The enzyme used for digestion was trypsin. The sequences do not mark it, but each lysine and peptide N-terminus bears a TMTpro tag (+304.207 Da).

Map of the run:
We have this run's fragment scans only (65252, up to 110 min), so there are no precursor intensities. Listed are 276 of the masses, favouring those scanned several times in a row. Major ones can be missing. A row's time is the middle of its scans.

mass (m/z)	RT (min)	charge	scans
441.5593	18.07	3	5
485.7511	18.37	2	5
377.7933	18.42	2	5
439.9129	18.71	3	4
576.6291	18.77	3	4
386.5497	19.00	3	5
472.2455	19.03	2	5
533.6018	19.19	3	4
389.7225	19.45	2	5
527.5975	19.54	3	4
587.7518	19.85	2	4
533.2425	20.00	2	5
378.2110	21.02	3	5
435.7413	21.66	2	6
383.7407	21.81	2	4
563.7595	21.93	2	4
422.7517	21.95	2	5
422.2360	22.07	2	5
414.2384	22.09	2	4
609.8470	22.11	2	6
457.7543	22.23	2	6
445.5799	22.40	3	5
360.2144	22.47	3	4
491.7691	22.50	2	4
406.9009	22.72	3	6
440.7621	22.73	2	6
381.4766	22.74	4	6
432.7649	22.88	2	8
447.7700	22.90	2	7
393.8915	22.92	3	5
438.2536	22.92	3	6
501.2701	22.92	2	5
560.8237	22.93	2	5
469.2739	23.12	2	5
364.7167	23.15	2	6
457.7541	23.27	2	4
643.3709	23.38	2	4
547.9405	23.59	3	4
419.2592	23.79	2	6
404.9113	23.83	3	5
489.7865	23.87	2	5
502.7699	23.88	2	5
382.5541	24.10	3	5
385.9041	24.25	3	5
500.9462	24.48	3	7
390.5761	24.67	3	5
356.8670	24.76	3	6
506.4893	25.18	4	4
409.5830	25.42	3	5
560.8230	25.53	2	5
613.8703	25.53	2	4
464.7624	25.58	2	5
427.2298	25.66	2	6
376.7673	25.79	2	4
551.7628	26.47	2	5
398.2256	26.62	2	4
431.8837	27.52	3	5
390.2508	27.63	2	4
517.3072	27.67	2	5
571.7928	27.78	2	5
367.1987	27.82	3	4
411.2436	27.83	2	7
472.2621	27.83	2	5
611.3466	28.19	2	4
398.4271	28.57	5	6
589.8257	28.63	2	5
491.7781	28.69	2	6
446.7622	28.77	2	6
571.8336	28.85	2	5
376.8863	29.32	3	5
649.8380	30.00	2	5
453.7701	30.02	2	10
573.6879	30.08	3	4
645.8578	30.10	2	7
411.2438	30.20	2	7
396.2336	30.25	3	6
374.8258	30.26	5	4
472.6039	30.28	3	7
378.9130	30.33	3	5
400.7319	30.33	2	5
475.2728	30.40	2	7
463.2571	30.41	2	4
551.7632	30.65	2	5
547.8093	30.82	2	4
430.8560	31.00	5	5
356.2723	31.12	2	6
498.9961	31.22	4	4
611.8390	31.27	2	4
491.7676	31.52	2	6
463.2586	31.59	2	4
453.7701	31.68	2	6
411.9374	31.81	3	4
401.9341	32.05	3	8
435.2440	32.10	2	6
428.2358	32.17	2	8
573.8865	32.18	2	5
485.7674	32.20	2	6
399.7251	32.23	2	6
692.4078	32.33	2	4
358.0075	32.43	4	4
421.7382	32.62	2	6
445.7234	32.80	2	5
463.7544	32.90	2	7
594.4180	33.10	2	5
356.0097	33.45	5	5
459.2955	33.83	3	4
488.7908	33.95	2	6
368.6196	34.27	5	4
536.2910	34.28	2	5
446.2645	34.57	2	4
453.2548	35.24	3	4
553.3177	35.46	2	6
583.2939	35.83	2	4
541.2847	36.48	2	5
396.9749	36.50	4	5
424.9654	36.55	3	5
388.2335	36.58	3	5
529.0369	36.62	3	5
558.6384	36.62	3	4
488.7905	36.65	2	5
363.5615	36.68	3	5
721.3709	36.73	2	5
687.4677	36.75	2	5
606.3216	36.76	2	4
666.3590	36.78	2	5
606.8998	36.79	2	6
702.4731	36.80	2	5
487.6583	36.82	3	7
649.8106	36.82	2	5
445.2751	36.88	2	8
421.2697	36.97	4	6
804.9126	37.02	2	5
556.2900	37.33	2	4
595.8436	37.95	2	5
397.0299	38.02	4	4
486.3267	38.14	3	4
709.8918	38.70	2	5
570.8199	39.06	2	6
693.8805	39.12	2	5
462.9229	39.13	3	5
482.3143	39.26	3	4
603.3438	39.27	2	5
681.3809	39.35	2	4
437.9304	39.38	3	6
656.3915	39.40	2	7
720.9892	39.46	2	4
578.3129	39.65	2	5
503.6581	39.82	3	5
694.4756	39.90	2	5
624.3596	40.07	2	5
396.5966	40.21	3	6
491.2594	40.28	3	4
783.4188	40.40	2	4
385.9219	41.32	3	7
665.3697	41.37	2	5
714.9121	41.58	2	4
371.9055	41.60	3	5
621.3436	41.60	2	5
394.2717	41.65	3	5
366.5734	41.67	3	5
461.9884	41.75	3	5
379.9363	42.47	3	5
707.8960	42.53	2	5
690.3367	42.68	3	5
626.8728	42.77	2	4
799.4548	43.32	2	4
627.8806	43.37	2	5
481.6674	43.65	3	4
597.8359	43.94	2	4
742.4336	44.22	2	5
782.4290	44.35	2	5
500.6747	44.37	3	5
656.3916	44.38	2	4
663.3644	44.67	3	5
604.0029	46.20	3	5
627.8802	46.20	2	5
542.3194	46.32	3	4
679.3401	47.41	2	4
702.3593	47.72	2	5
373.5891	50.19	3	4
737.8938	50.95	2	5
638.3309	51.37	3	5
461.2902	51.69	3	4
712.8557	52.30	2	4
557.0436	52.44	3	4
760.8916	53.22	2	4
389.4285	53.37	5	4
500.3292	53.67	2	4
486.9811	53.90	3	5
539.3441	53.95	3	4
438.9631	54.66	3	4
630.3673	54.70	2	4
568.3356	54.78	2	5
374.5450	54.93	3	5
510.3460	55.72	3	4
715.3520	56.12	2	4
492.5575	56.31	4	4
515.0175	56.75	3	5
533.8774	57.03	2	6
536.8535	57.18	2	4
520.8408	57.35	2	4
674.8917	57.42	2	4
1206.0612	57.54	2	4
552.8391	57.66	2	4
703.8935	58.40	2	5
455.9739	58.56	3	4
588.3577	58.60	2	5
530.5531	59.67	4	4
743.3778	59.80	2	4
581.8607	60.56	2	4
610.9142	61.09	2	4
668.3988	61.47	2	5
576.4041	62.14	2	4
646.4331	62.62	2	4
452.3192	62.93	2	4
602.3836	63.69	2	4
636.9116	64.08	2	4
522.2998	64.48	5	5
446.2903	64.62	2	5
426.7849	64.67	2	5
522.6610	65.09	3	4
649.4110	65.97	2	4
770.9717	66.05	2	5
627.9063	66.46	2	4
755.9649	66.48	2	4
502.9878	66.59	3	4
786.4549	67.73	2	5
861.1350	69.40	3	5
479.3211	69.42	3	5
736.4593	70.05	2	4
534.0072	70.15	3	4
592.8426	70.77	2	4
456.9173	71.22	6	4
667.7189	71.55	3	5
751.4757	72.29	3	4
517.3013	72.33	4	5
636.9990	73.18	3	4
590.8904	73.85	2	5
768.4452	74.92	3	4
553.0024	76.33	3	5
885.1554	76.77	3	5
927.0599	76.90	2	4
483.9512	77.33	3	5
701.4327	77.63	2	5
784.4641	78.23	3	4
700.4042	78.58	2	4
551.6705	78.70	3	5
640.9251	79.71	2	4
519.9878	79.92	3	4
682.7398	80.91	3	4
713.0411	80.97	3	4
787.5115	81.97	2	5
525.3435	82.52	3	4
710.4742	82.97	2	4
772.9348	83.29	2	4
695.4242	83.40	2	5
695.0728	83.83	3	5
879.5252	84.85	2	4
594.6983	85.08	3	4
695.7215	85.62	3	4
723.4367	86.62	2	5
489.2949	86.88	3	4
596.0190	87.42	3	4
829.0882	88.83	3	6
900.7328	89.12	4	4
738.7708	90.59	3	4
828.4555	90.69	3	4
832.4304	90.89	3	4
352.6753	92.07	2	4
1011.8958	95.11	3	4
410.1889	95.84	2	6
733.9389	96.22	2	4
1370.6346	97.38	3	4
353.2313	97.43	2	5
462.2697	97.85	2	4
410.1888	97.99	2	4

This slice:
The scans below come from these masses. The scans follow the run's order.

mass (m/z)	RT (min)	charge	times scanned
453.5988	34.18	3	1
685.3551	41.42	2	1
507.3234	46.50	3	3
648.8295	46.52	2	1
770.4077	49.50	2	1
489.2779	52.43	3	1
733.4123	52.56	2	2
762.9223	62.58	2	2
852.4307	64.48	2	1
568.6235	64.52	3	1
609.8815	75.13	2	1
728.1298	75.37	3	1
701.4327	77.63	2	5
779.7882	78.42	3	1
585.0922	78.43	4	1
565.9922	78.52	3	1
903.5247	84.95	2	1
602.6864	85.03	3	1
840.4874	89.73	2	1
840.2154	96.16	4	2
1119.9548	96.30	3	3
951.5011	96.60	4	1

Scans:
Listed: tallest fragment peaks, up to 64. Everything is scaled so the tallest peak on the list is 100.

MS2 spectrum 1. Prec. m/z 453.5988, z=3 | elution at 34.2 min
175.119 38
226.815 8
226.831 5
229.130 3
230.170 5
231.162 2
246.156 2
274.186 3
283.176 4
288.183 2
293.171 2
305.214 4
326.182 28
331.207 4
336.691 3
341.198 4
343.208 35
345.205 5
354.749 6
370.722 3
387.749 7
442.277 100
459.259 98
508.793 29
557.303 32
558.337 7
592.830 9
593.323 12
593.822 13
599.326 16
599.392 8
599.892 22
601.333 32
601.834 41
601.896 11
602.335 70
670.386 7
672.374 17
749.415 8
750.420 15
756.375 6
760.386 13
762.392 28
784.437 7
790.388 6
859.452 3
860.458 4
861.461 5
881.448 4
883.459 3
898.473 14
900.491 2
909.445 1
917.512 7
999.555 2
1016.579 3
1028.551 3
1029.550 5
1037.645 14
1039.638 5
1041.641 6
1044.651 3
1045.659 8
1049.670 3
Shortlist:
* RNNIDVPAR: 99%
What each peak is: 175.119 is y1 | 229.130 is y2-NH3 | 231.162 is b1^2 | 246.156 is y2 | 288.183 is b2^2 | 305.214 is intact tag | 326.182 is y3-NH3 | 336.691 is b3-NH3^2 | 343.208 is y3 | 345.205 is b3^2 | 442.277 is y4 | 459.259 is b5^2 | 508.793 is b6^2 | 557.303 is y5 | 670.386 is y6 | 672.374 is b3-NH3 | 784.437 is y7 | 881.448 is y8-NH3 | 898.473 is y8 | 900.491 is b5-NH3 | 917.512 is b5 | 999.555 is b6-NH3 | 1016.579 is b6

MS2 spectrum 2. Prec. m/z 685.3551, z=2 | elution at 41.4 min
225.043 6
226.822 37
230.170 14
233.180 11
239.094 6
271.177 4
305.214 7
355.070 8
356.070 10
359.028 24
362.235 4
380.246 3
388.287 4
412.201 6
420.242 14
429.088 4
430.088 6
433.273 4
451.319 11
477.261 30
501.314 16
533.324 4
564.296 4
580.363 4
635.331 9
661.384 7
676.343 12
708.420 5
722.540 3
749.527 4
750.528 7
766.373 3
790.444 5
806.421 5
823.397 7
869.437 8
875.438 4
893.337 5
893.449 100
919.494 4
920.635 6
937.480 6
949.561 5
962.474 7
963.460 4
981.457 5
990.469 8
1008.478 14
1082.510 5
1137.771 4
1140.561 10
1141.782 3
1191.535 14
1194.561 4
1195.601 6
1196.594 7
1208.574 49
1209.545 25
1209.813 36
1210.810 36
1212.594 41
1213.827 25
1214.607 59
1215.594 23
Shortlist:
* GN(+0.98)SAMGASTLR: 99%
What each peak is: 271.177 is y2-NH3 | 305.214 is intact tag | 362.235 is b1 | 477.261 is b2 | 564.296 is b3 | 635.331 is b4 | 676.343 is precursor-H2O^2 | 766.373 is b5 | 806.421 is y8 | 823.397 is b6 | 875.438 is y9-H2O | 893.449 is y9 | 963.460 is b8-H2O | 981.457 is b8 | 990.469 is y10-H2O | 1008.478 is y10 | 1082.510 is b9 | 1195.601 is b10

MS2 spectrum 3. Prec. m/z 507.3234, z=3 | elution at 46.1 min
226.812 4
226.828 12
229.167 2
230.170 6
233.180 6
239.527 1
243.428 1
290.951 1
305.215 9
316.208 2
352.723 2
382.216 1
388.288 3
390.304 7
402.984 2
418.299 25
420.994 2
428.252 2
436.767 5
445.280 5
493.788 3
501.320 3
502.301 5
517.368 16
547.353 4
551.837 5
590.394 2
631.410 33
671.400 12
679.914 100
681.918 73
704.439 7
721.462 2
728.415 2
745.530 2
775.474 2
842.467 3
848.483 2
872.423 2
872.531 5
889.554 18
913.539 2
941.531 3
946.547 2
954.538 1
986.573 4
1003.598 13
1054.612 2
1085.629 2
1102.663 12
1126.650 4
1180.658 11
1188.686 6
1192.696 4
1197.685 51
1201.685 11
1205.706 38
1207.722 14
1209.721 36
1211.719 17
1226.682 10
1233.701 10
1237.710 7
Shortlist:
* LVNPANKR: 99%
What each peak is: 305.215 is intact tag | 352.723 is y3-NH3^2 | 390.304 is a1 | 418.299 is b1 | 436.767 is y5-NH3^2 | 445.280 is y5^2 | 493.788 is y6-NH3^2 | 501.320 is precursor-H2O^3 | 502.301 is y6^2 | 517.368 is b2 | 551.837 is y7^2 | 590.394 is y2-NH3 | 631.410 is b3 | 704.439 is y3-NH3 | 721.462 is y3 | 775.474 is y4-NH3 | 872.531 is y5-NH3 | 889.554 is y5 | 913.539 is b6 | 986.573 is y6-NH3 | 1003.598 is y6 | 1085.629 is y7-NH3 | 1102.663 is y7

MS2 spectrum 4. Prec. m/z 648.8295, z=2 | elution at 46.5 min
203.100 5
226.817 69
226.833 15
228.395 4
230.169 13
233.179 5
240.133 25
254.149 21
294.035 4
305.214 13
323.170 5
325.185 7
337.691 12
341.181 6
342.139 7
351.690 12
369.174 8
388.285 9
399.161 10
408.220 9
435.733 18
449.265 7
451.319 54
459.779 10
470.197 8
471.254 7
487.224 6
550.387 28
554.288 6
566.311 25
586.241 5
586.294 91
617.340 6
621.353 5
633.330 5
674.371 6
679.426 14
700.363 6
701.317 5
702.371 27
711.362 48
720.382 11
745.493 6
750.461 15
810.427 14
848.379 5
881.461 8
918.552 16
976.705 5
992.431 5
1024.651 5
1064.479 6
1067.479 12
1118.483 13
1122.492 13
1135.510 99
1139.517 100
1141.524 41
Shortlist:
* GSFDVAGD(-18.01)SR: 50%
* GSFDVAGDS(-18.01)R: 35%
The site of the modification is ambiguous.
What each peak is, assuming the first: 305.214 is intact tag | 342.139 is y3-NH3 | 399.161 is y4-NH3 | 449.265 is b2 | 470.197 is y5-NH3 | 487.224 is y5 | 586.294 is y6 | 701.317 is y7 | 711.362 is b4 | 810.427 is b5 | 848.379 is y8 | 881.461 is b6

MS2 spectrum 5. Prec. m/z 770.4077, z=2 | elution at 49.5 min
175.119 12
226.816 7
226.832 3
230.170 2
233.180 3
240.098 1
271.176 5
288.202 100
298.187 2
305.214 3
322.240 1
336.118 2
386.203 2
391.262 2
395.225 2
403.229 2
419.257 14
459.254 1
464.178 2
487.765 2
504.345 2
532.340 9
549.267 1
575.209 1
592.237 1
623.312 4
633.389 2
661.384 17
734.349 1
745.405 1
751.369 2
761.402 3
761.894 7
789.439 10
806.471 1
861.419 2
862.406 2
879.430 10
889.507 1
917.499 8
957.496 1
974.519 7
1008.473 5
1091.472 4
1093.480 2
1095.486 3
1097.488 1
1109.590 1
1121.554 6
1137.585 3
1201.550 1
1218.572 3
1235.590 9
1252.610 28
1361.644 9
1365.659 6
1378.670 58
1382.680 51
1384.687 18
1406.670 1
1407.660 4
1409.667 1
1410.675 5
Shortlist:
* NLEQQGYDIR: 99%
What each peak is: 175.119 is y1 | 271.176 is y2-NH3 | 288.202 is y2 | 305.214 is intact tag | 336.118 is GYD internal | 386.203 is y3-NH3 | 391.262 is a1 | 403.229 is y3 | 419.257 is b1 | 464.178 is QGYD internal | 504.345 is a2 | 532.340 is b2 | 549.267 is y4-NH3 | 623.312 is y5 | 633.389 is a3 | 661.384 is b3 | 734.349 is y6-NH3 | 751.369 is y6 | 761.402 is precursor-H2O^2 | 761.894 is precursor-NH3^2 | 789.439 is b4 | 861.419 is y7-H2O | 862.406 is y7-NH3 | 879.430 is y7 | 889.507 is a5 | 917.499 is b5 | 957.496 is b6-NH3 | 974.519 is b6 | 1008.473 is y8 | 1109.590 is a7 | 1121.554 is y9 | 1137.585 is b7 | 1235.590 is b8-NH3 | 1252.610 is b8

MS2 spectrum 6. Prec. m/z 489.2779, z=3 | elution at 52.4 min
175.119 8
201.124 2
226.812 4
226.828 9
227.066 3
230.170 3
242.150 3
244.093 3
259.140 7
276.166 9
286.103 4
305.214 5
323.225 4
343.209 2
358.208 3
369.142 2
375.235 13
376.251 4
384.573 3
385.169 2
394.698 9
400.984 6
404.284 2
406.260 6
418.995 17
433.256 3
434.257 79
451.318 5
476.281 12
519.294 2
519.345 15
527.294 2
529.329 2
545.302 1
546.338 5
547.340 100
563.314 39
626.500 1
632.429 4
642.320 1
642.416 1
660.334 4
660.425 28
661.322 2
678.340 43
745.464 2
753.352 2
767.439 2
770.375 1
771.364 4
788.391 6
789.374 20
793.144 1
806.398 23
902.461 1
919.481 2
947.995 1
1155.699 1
Shortlist:
* EILQDSTVTR: 99%
What each peak is: 175.119 is y1 | 201.124 is TV internal | 242.150 is LQ internal | 244.093 is QD internal | 259.140 is y2-NH3 | 276.166 is y2 | 305.214 is intact tag | 358.208 is y3-NH3 | 375.235 is y3 | 394.698 is y7-H2O^2 | 406.260 is a1 | 434.257 is b1 | 476.281 is y4 | 519.345 is a2 | 529.329 is b2-H2O | 545.302 is y5-H2O | 547.340 is b2 | 563.314 is y5 | 632.429 is a3 | 642.416 is b3-H2O | 660.334 is y6-H2O | 660.425 is b3 | 678.340 is y6 | 788.391 is y7-H2O | 789.374 is y7-NH3 | 806.398 is y7 | 902.461 is y8-NH3 | 919.481 is y8

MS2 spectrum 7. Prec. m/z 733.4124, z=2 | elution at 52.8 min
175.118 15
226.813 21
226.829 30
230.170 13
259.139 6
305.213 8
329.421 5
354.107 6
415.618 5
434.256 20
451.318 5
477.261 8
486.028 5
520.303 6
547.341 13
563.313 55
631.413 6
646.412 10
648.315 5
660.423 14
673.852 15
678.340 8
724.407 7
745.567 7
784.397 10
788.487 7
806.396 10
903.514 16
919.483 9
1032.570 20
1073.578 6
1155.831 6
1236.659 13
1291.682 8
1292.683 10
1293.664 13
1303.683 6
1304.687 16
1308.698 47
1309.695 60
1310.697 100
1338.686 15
The same neutral mass as scan 6, at another charge and at about the same time. The peaks in common include that scan's b1, b2, b3, y1, y5, y6, y7 and y8.
Shortlist:
* EILQDSTVTR: 99%
What each peak is: 175.118 is y1 | 259.139 is y2-NH3 | 305.213 is intact tag | 434.256 is b1 | 547.341 is b2 | 563.313 is y5 | 660.423 is b3 | 678.340 is y6 | 724.407 is precursor-H2O^2 | 788.487 is b4 | 806.396 is y7 | 903.514 is b5 | 919.483 is y8 | 1032.570 is y9 | 1073.578 is b7-H2O

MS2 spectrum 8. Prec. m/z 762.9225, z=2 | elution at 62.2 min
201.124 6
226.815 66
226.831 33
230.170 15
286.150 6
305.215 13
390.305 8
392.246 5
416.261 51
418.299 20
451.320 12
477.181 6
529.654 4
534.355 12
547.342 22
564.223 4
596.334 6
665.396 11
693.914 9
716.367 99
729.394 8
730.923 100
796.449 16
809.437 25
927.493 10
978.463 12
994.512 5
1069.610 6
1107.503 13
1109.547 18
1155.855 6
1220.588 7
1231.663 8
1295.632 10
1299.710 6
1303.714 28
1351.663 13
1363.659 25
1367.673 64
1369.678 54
Shortlist:
* SGFTVMM(+15.99)K: 85%
What each peak is: 305.215 is intact tag | 392.246 is b1 | 451.320 is y1 | 534.355 is y2-CH4SO | 596.334 is b3 | 665.396 is y3-CH4SO | 729.394 is y3 | 730.923 is precursor-CH4SO^2 | 796.449 is b5 | 927.493 is b6

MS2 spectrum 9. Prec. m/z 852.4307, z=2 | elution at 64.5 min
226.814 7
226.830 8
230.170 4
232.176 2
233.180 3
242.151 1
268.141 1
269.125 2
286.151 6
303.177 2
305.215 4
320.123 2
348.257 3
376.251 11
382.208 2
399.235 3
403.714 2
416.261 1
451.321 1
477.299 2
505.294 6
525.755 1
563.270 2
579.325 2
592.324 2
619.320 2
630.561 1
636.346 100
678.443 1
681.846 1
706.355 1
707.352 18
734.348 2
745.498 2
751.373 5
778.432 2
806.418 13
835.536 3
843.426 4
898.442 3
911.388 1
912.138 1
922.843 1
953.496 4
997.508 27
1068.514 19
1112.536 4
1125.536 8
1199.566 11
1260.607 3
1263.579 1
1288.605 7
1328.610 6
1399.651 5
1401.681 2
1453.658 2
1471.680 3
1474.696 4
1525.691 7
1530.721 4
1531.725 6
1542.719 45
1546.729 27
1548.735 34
Shortlist:
* AESDVFN(+0.98)GYIQR: 99%
What each peak is: 242.151 is IQ internal | 286.151 is y2-NH3 | 303.177 is y2 | 305.215 is intact tag | 320.123 is FN(+0.98)G internal | 348.257 is a1 | 376.251 is b1 | 399.235 is y3-NH3 | 416.261 is y3 | 477.299 is a2 | 505.294 is b2 | 579.325 is y4 | 592.324 is b3 | 619.320 is y5-NH3 | 636.346 is y5 | 707.352 is b4 | 734.348 is y6-NH3 | 751.373 is y6 | 806.418 is b5 | 843.426 is precursor-H2O^2 | 898.442 is y7 | 953.496 is b6 | 997.508 is y8 | 1068.514 is b7 | 1112.536 is y9 | 1125.536 is b8 | 1199.566 is y10 | 1260.607 is a9 | 1288.605 is b9 | 1328.610 is y11 | 1401.681 is b10

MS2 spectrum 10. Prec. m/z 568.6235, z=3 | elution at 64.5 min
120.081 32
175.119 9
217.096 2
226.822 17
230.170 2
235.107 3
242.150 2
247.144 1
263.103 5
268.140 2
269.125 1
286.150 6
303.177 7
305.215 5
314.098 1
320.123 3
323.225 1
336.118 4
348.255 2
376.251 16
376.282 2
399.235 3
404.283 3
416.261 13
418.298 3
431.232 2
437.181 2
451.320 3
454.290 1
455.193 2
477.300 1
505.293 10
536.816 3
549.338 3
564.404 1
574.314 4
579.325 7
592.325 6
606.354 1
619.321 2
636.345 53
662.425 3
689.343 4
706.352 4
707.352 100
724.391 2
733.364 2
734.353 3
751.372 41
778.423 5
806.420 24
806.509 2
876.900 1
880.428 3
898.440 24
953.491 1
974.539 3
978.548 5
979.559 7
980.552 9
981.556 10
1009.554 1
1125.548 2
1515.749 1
Same neutral mass as scan 9, at another charge and at about the same time. The peaks in common include scan 9's b5, b6, y2, y3, y4, y5, y6 and y7.
Shortlist:
* AESDVFN(+0.98)GYIQR: 99%
What each peak is: 120.081 is imm. F | 175.119 is y1 | 235.107 is FN(+0.98)-CO internal | 242.150 is IQ internal | 247.144 is VF internal | 263.103 is FN(+0.98) internal | 286.150 is y2-NH3 | 303.177 is y2 | 305.215 is intact tag | 320.123 is FN(+0.98)G internal | 336.118 is N(+0.98)GY internal | 348.255 is a1 | 376.251 is b1 | 399.235 is y3-NH3 | 416.261 is y3 | 477.300 is a2 | 505.293 is b2 | 574.314 is b3-H2O | 579.325 is y4 | 592.325 is b3 | 619.321 is y5-NH3 | 636.345 is y5 | 689.343 is b4-H2O | 707.352 is b4 | 734.353 is y6-NH3 | 751.372 is y6 | 778.423 is a5 | 806.420 is b5 | 898.440 is y7 | 953.491 is b6

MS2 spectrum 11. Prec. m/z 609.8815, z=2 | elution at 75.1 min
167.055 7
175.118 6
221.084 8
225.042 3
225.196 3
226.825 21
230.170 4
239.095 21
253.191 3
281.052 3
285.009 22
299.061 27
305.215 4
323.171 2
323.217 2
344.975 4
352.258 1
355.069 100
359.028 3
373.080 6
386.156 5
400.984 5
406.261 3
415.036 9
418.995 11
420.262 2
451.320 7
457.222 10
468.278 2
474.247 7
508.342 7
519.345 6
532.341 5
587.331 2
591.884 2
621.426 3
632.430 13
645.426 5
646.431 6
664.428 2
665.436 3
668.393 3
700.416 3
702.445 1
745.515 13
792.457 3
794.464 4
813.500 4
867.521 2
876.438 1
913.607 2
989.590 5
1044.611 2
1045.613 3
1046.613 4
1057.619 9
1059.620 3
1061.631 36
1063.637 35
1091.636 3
Shortlist:
* TILLPAMR: 90%
What each peak is: 175.118 is y1 | 305.215 is intact tag | 406.261 is b1 | 457.222 is y4-NH3 | 474.247 is y4 | 519.345 is b2 | 587.331 is y5 | 632.430 is b3 | 700.416 is y6 | 745.515 is b4 | 813.500 is y7 | 913.607 is b6
Probably co-isolated: NILM(+15.99)IGPTGVGK/3 at m/z 608.70, with 451.320 is y1 | 508.342 is y2 | 532.341 is b2 | 645.426 is b3 | 664.428 is y4 | 792.457 is b4 | 1059.620 is b7

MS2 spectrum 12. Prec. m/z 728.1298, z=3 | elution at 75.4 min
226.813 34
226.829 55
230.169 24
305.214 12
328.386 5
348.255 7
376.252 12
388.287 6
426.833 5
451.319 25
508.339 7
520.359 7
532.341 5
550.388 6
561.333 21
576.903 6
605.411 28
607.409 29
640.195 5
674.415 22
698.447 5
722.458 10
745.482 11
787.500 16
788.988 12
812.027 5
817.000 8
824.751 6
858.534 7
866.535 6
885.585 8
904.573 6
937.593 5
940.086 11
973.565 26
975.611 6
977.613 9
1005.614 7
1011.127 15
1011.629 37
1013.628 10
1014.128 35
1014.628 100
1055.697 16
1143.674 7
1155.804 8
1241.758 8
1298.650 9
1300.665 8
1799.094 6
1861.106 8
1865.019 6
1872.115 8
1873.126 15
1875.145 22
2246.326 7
Shortlist:
* ANALLADGLKGVK: 99%
What each peak is: 305.214 is intact tag | 348.255 is a1 | 376.252 is b1 | 451.319 is y1 | 520.359 is y4^2 | 550.388 is y2 | 561.333 is b3 | 576.903 is y5^2 | 605.411 is y6^2 | 607.409 is y3 | 674.415 is b4 | 698.447 is y8^2 | 722.458 is precursor-NH3^3 | 787.500 is b5 | 817.000 is b11^2 | 858.534 is b6 | 866.535 is b12^2 | 973.565 is b7 | 1143.674 is b9

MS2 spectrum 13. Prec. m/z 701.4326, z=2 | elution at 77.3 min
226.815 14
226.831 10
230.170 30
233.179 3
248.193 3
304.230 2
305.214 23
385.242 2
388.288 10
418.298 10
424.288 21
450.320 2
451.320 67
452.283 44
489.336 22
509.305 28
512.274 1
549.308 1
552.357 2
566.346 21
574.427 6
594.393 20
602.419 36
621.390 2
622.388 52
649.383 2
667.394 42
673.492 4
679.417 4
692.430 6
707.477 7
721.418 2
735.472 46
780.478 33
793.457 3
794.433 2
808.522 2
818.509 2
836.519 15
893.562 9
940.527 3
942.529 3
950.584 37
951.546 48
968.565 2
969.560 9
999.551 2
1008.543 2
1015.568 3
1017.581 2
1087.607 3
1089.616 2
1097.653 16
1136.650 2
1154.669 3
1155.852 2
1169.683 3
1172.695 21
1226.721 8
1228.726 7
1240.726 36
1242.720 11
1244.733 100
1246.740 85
Shortlist:
* FGLLTDK: 99%
What each peak is: 305.214 is intact tag | 385.242 is GLLT internal | 424.288 is a1 | 451.320 is y1 | 452.283 is b1 | 509.305 is b2 | 566.346 is y2 | 594.393 is a3 | 622.388 is b3 | 649.383 is y3-H2O | 667.394 is y3 | 692.430 is precursor-H2O^2 | 707.477 is a4 | 735.472 is b4 | 780.478 is y4 | 808.522 is a5 | 818.509 is b5-H2O | 836.519 is b5 | 893.562 is y5 | 950.584 is y6 | 951.546 is b6

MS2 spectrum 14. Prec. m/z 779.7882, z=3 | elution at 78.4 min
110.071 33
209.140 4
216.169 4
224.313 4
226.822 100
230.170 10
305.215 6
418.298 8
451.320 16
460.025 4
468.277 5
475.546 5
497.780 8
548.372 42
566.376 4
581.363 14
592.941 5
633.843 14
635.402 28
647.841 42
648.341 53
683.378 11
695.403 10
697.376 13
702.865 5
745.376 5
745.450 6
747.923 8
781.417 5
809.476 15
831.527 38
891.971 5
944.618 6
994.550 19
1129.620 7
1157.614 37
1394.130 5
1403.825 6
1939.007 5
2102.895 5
Shortlist:
* YLLDQGYHVIPVSPK: 99%
What each peak is: 110.071 is imm. H | 305.215 is intact tag | 451.320 is y1 | 468.277 is b1 | 548.372 is y2 | 581.363 is b2 | 635.402 is y3 | 647.841 is b8^2 | 648.341 is b8^2 13C | 697.376 is b9^2 | 809.476 is b4 | 831.527 is y5 | 944.618 is y6 | 994.550 is b6 | 1129.620 is a7 | 1157.614 is b7

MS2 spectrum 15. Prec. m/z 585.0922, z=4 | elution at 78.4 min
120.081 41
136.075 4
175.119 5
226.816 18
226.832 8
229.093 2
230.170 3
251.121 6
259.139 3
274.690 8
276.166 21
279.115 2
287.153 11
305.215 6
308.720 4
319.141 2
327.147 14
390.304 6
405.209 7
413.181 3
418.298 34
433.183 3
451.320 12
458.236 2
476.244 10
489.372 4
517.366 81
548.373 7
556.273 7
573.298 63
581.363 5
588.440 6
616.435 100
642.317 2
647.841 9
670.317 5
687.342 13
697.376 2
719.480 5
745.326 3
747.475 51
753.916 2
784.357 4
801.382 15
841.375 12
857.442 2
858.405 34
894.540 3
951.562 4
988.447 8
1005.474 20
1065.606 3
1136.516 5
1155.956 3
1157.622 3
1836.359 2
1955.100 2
Same neutral mass as scan 14, in a different charge state and at about the same time. The peaks in common include scan 14's b2, b7, b8^2, b9^2, y1 and y2.
Shortlist:
* YLLDQGYHVIPVSPK: 90%
What each peak is: 136.075 is imm. Y | 274.690 is y2^2 | 305.215 is intact tag | 451.320 is y1 | 548.373 is y2 | 581.363 is b2 | 647.841 is b8^2 | 697.376 is b9^2 | 753.916 is b10^2 | 1157.622 is b7
Probably co-isolated: LVVMFGNNPAETR/3 at m/z 584.65, with 175.119 is y1 | 276.166 is y2 | 405.209 is y3 | 476.244 is y4 | 517.366 is b2 | 573.298 is y5 | 616.435 is b3 | 687.342 is y6 | 747.475 is b4 | 801.382 is y7 | 858.405 is y8 | 894.540 is b5 | 951.562 is b6 | 1005.474 is y9 | 1065.606 is b7 | 1136.516 is y10

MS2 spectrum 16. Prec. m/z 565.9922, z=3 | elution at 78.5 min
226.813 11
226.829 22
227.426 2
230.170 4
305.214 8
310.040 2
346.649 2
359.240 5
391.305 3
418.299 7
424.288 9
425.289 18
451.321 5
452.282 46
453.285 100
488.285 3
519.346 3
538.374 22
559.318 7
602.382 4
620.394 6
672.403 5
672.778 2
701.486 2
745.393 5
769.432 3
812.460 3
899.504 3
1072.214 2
Shortlist:
* TLTLSGM(+15.99)LAEAIR: 90%
What each peak is: 305.214 is intact tag | 359.240 is y3 | 488.285 is y4 | 519.346 is b2 | 559.318 is y5 | 602.382 is b3-H2O | 620.394 is b3 | 672.403 is y6 | 812.460 is y8-CH4SO

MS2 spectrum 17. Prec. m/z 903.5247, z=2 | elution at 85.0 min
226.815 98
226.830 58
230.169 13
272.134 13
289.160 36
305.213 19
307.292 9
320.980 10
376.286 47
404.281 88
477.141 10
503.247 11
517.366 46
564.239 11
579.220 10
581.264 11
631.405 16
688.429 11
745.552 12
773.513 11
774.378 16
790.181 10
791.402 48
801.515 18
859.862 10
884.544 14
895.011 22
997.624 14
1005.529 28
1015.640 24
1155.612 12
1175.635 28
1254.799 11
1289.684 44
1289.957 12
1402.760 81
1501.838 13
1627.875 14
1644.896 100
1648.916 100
Shortlist:
* VLNGITLPIYENR: 99%
What each peak is: 272.134 is y2-NH3 | 289.160 is y2 | 305.213 is intact tag | 376.286 is a1 | 404.281 is b1 | 503.247 is PIYE internal | 517.366 is b2 | 564.239 is y4-NH3 | 581.264 is y4 | 631.405 is b3 | 688.429 is b4 | 773.513 is a5 | 774.378 is y6-NH3 | 791.402 is y6 | 801.515 is b5 | 884.544 is b6-H2O | 895.011 is precursor-NH3^2 | 997.624 is b7-H2O | 1005.529 is y8 | 1015.640 is b7 | 1175.635 is y10 | 1289.684 is y11 | 1402.760 is y12

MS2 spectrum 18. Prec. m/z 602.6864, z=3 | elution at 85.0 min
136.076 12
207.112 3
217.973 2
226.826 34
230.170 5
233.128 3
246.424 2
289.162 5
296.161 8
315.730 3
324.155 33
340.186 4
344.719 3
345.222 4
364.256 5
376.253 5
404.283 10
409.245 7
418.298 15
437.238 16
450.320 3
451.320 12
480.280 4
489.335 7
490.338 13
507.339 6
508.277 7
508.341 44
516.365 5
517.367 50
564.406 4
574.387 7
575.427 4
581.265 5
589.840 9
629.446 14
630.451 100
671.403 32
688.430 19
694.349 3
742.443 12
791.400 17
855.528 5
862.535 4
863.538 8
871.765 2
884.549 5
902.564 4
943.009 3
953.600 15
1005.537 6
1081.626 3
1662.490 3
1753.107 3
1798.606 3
Same neutral mass as scan 17, at another charge and at about the same time. Recurring here: that scan's b1, b2, b4, y2, y4, y6 and y8.
Shortlist:
* VLNGITLPIYENR: 98%
What each peak is: 136.076 is imm. Y | 289.162 is y2 | 404.283 is b1 | 517.367 is b2 | 581.265 is y4 | 671.403 is b4-NH3 | 688.430 is b4 | 694.349 is y5 | 791.400 is y6 | 884.549 is b6-H2O | 902.564 is b6 | 1005.537 is y8

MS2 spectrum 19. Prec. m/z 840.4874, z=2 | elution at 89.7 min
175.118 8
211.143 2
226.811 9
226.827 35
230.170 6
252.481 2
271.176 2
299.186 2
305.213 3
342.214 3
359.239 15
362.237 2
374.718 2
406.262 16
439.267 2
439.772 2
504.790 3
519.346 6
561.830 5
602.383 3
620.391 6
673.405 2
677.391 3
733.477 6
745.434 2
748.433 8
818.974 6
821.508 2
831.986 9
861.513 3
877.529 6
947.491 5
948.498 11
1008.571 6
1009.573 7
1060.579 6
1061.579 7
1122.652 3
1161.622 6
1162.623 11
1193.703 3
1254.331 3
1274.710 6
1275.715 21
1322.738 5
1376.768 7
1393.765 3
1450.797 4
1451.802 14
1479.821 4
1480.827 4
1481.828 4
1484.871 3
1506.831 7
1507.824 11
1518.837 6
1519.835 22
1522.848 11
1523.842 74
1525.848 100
Compared with scan 16, the neutral mass is about 15.99 Da lighter. The peaks in common include that scan's b2, b3 and y3.
Shortlist:
* TLTLSGMLAEAIR: 99%
What each peak is: 175.118 is y1 | 271.176 is y2-NH3 | 305.213 is intact tag | 342.214 is y3-NH3 | 359.239 is y3 | 406.262 is b1 | 519.346 is b2 | 602.383 is b3-H2O | 620.391 is b3 | 733.477 is b4 | 877.529 is b6 | 947.491 is y9 | 1008.571 is b7 | 1009.573 is b7 13C | 1060.579 is y10 | 1061.579 is y10 13C | 1161.622 is y11 | 1274.710 is y12

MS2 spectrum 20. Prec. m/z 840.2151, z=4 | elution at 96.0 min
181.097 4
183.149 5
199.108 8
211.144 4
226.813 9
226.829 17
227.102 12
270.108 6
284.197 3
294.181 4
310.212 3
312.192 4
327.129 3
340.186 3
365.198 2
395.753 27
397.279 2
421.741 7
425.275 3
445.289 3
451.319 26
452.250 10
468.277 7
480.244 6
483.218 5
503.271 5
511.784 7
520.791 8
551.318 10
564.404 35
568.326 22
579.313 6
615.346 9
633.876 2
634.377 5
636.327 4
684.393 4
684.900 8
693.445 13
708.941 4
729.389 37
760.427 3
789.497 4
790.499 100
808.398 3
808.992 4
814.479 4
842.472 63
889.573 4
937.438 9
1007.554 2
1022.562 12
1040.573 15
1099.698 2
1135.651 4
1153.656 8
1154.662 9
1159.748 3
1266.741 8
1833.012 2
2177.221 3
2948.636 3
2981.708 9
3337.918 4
Shortlist:
* YFNLPTILTTSFETGPN(+0.98)GPLVPELK: 90%
What each peak is: 181.097 is PT-H2O internal | 183.149 is LP-CO internal | 199.108 is PT internal | 211.144 is LP internal | 227.102 is PE internal | 270.108 is GPN(+0.98) internal | 294.181 is LPT-H2O internal | 310.212 is PLV internal | 312.192 is LPT internal | 327.129 is GPN(+0.98)G internal | 340.186 is PEL internal | 395.753 is y4^2 | 425.275 is LPTI internal | 445.289 is y5^2 | 451.319 is y1 | 468.277 is b1 | 480.244 is PN(+0.98)GPL internal | 564.404 is y2 | 579.313 is PN(+0.98)GPLV internal | 615.346 is b2 | 684.900 is y10^2 | 693.445 is y3 | 729.389 is b3 | 790.499 is y4 | 814.479 is a4 | 842.472 is b4 | 889.573 is y5 | 1022.562 is b6-H2O | 1040.573 is b6 | 1099.698 is y7 | 1135.651 is b7-H2O | 1153.656 is b7 | 1154.662 is b7 13C | 1266.741 is b8

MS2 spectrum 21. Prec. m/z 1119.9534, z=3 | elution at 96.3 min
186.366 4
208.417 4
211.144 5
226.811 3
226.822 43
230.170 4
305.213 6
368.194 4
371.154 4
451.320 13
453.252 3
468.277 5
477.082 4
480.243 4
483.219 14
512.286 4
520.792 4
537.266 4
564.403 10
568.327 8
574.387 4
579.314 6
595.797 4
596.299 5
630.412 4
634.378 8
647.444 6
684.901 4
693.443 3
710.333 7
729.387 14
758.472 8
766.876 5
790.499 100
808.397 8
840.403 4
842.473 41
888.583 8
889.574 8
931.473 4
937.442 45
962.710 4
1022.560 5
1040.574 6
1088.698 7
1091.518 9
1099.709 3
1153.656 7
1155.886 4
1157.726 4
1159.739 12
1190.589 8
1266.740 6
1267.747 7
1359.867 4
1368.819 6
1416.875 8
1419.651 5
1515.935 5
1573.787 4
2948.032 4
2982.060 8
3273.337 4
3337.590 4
The same neutral mass as scan 20, at another charge and at about the same time. Shared peaks include scan 20's b8, y1, y2, y3, y4, y5, y7 and y10^2.
Shortlist:
* YFNLPTILTTSFETGPN(+0.98)GPLVPELK: 90%
What each peak is: 211.144 is LP internal | 305.213 is intact tag | 371.154 is TGPN(+0.98) internal | 451.320 is y1 | 468.277 is b1 | 480.243 is PN(+0.98)GPL internal | 564.403 is y2 | 579.314 is PN(+0.98)GPLV internal | 684.901 is y10^2 | 693.443 is y3 | 729.387 is b3 | 790.499 is y4 | 842.473 is b4 | 889.574 is y5 | 1022.560 is b6-H2O | 1040.574 is b6 | 1099.709 is y7 | 1153.656 is b7 | 1266.740 is b8 | 1267.747 is b8 13C | 1368.819 is y10

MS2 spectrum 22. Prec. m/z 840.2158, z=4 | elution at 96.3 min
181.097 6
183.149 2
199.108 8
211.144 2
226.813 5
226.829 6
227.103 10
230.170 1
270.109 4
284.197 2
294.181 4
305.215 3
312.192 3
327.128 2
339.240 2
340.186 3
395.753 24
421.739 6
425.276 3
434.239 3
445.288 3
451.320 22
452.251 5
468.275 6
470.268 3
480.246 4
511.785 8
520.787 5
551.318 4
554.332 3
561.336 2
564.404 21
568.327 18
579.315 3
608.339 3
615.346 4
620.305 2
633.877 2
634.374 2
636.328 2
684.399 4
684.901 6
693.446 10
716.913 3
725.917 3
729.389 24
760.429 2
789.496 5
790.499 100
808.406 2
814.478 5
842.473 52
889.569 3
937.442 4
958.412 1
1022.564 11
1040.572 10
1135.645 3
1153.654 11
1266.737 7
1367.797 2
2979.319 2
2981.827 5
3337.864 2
Same precursor as scan 20 and at about the same time. The peaks in common include scan 20's y1, y2, y3, y4, y4^2, y5, y5^2 and y10^2.
Shortlist:
* YFNLPTILTTSFETGPN(+0.98)GPLVPELK: 90%
What each peak is: 181.097 is PT-H2O internal | 183.149 is LP-CO internal | 199.108 is PT internal | 211.144 is LP internal | 227.103 is PE internal | 270.109 is GPN(+0.98) internal | 294.181 is LPT-H2O internal | 305.215 is intact tag | 312.192 is LPT internal | 327.128 is GPN(+0.98)G internal | 340.186 is PEL internal | 395.753 is y4^2 | 425.276 is LPTI internal | 445.288 is y5^2 | 451.320 is y1 | 468.275 is b1 | 480.246 is PN(+0.98)GPL internal | 564.404 is y2 | 579.315 is PN(+0.98)GPLV internal | 615.346 is b2 | 684.901 is y10^2 | 693.446 is y3 | 729.389 is b3 | 790.499 is y4 | 814.478 is a4 | 842.473 is b4 | 889.569 is y5 | 1022.564 is b6-H2O | 1040.572 is b6 | 1135.645 is b7-H2O | 1153.654 is b7 | 1266.737 is b8 | 1367.797 is b9

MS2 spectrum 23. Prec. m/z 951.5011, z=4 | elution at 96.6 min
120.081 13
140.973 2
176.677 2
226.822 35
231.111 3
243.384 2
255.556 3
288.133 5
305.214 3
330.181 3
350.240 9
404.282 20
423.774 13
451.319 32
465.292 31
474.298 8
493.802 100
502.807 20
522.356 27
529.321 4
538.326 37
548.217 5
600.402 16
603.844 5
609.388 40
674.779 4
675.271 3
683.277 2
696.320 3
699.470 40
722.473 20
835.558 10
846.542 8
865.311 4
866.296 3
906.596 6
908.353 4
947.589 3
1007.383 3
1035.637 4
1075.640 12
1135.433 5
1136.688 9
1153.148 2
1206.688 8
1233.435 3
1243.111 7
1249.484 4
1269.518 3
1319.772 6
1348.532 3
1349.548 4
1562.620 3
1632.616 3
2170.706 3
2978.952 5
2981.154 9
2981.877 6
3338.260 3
Shortlist:
* VPVVFTGAMIPMGFDDSDAAQNVTEALLSAK: 99%
What each peak is: 120.081 is imm. F | 305.214 is intact tag | 404.282 is b1 | 451.319 is y1 | 522.356 is y2 | 548.217 is PMGFD internal | 600.402 is b3 | 609.388 is y3 | 699.470 is b4 | 722.473 is y4 | 835.558 is y5 | 846.542 is b5 | 906.596 is y6 | 947.589 is b6 | 1035.637 is y7 | 1075.640 is b8 | 1136.688 is y8 | 1206.688 is b9 | 1319.772 is b10

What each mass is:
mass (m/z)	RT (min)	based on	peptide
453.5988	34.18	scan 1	RNNIDVPAR
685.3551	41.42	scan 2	GN(+0.98)SAMGASTLR
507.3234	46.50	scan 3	LVNPANKR
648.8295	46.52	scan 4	GSFDVAGD(-18.01)SR (site uncertain)
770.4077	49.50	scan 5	NLEQQGYDIR
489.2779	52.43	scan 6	EILQDSTVTR
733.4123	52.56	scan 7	EILQDSTVTR
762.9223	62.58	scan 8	SGFTVMM(+15.99)K
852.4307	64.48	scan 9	AESDVFN(+0.98)GYIQR
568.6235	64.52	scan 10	AESDVFN(+0.98)GYIQR
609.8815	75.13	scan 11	TILLPAMR
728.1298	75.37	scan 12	ANALLADGLKGVK
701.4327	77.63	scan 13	FGLLTDK
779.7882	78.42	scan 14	YLLDQGYHVIPVSPK
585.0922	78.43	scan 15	YLLDQGYHVIPVSPK
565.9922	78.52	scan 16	TLTLSGM(+15.99)LAEAIR
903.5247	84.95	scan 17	VLNGITLPIYENR
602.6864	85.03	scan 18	VLNGITLPIYENR
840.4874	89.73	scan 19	TLTLSGMLAEAIR
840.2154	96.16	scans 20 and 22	YFNLPTILTTSFETGPN(+0.98)GPLVPELK
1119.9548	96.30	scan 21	YFNLPTILTTSFETGPN(+0.98)GPLVPELK
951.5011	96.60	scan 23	VPVVFTGAMIPMGFDDSDAAQNVTEALLSAK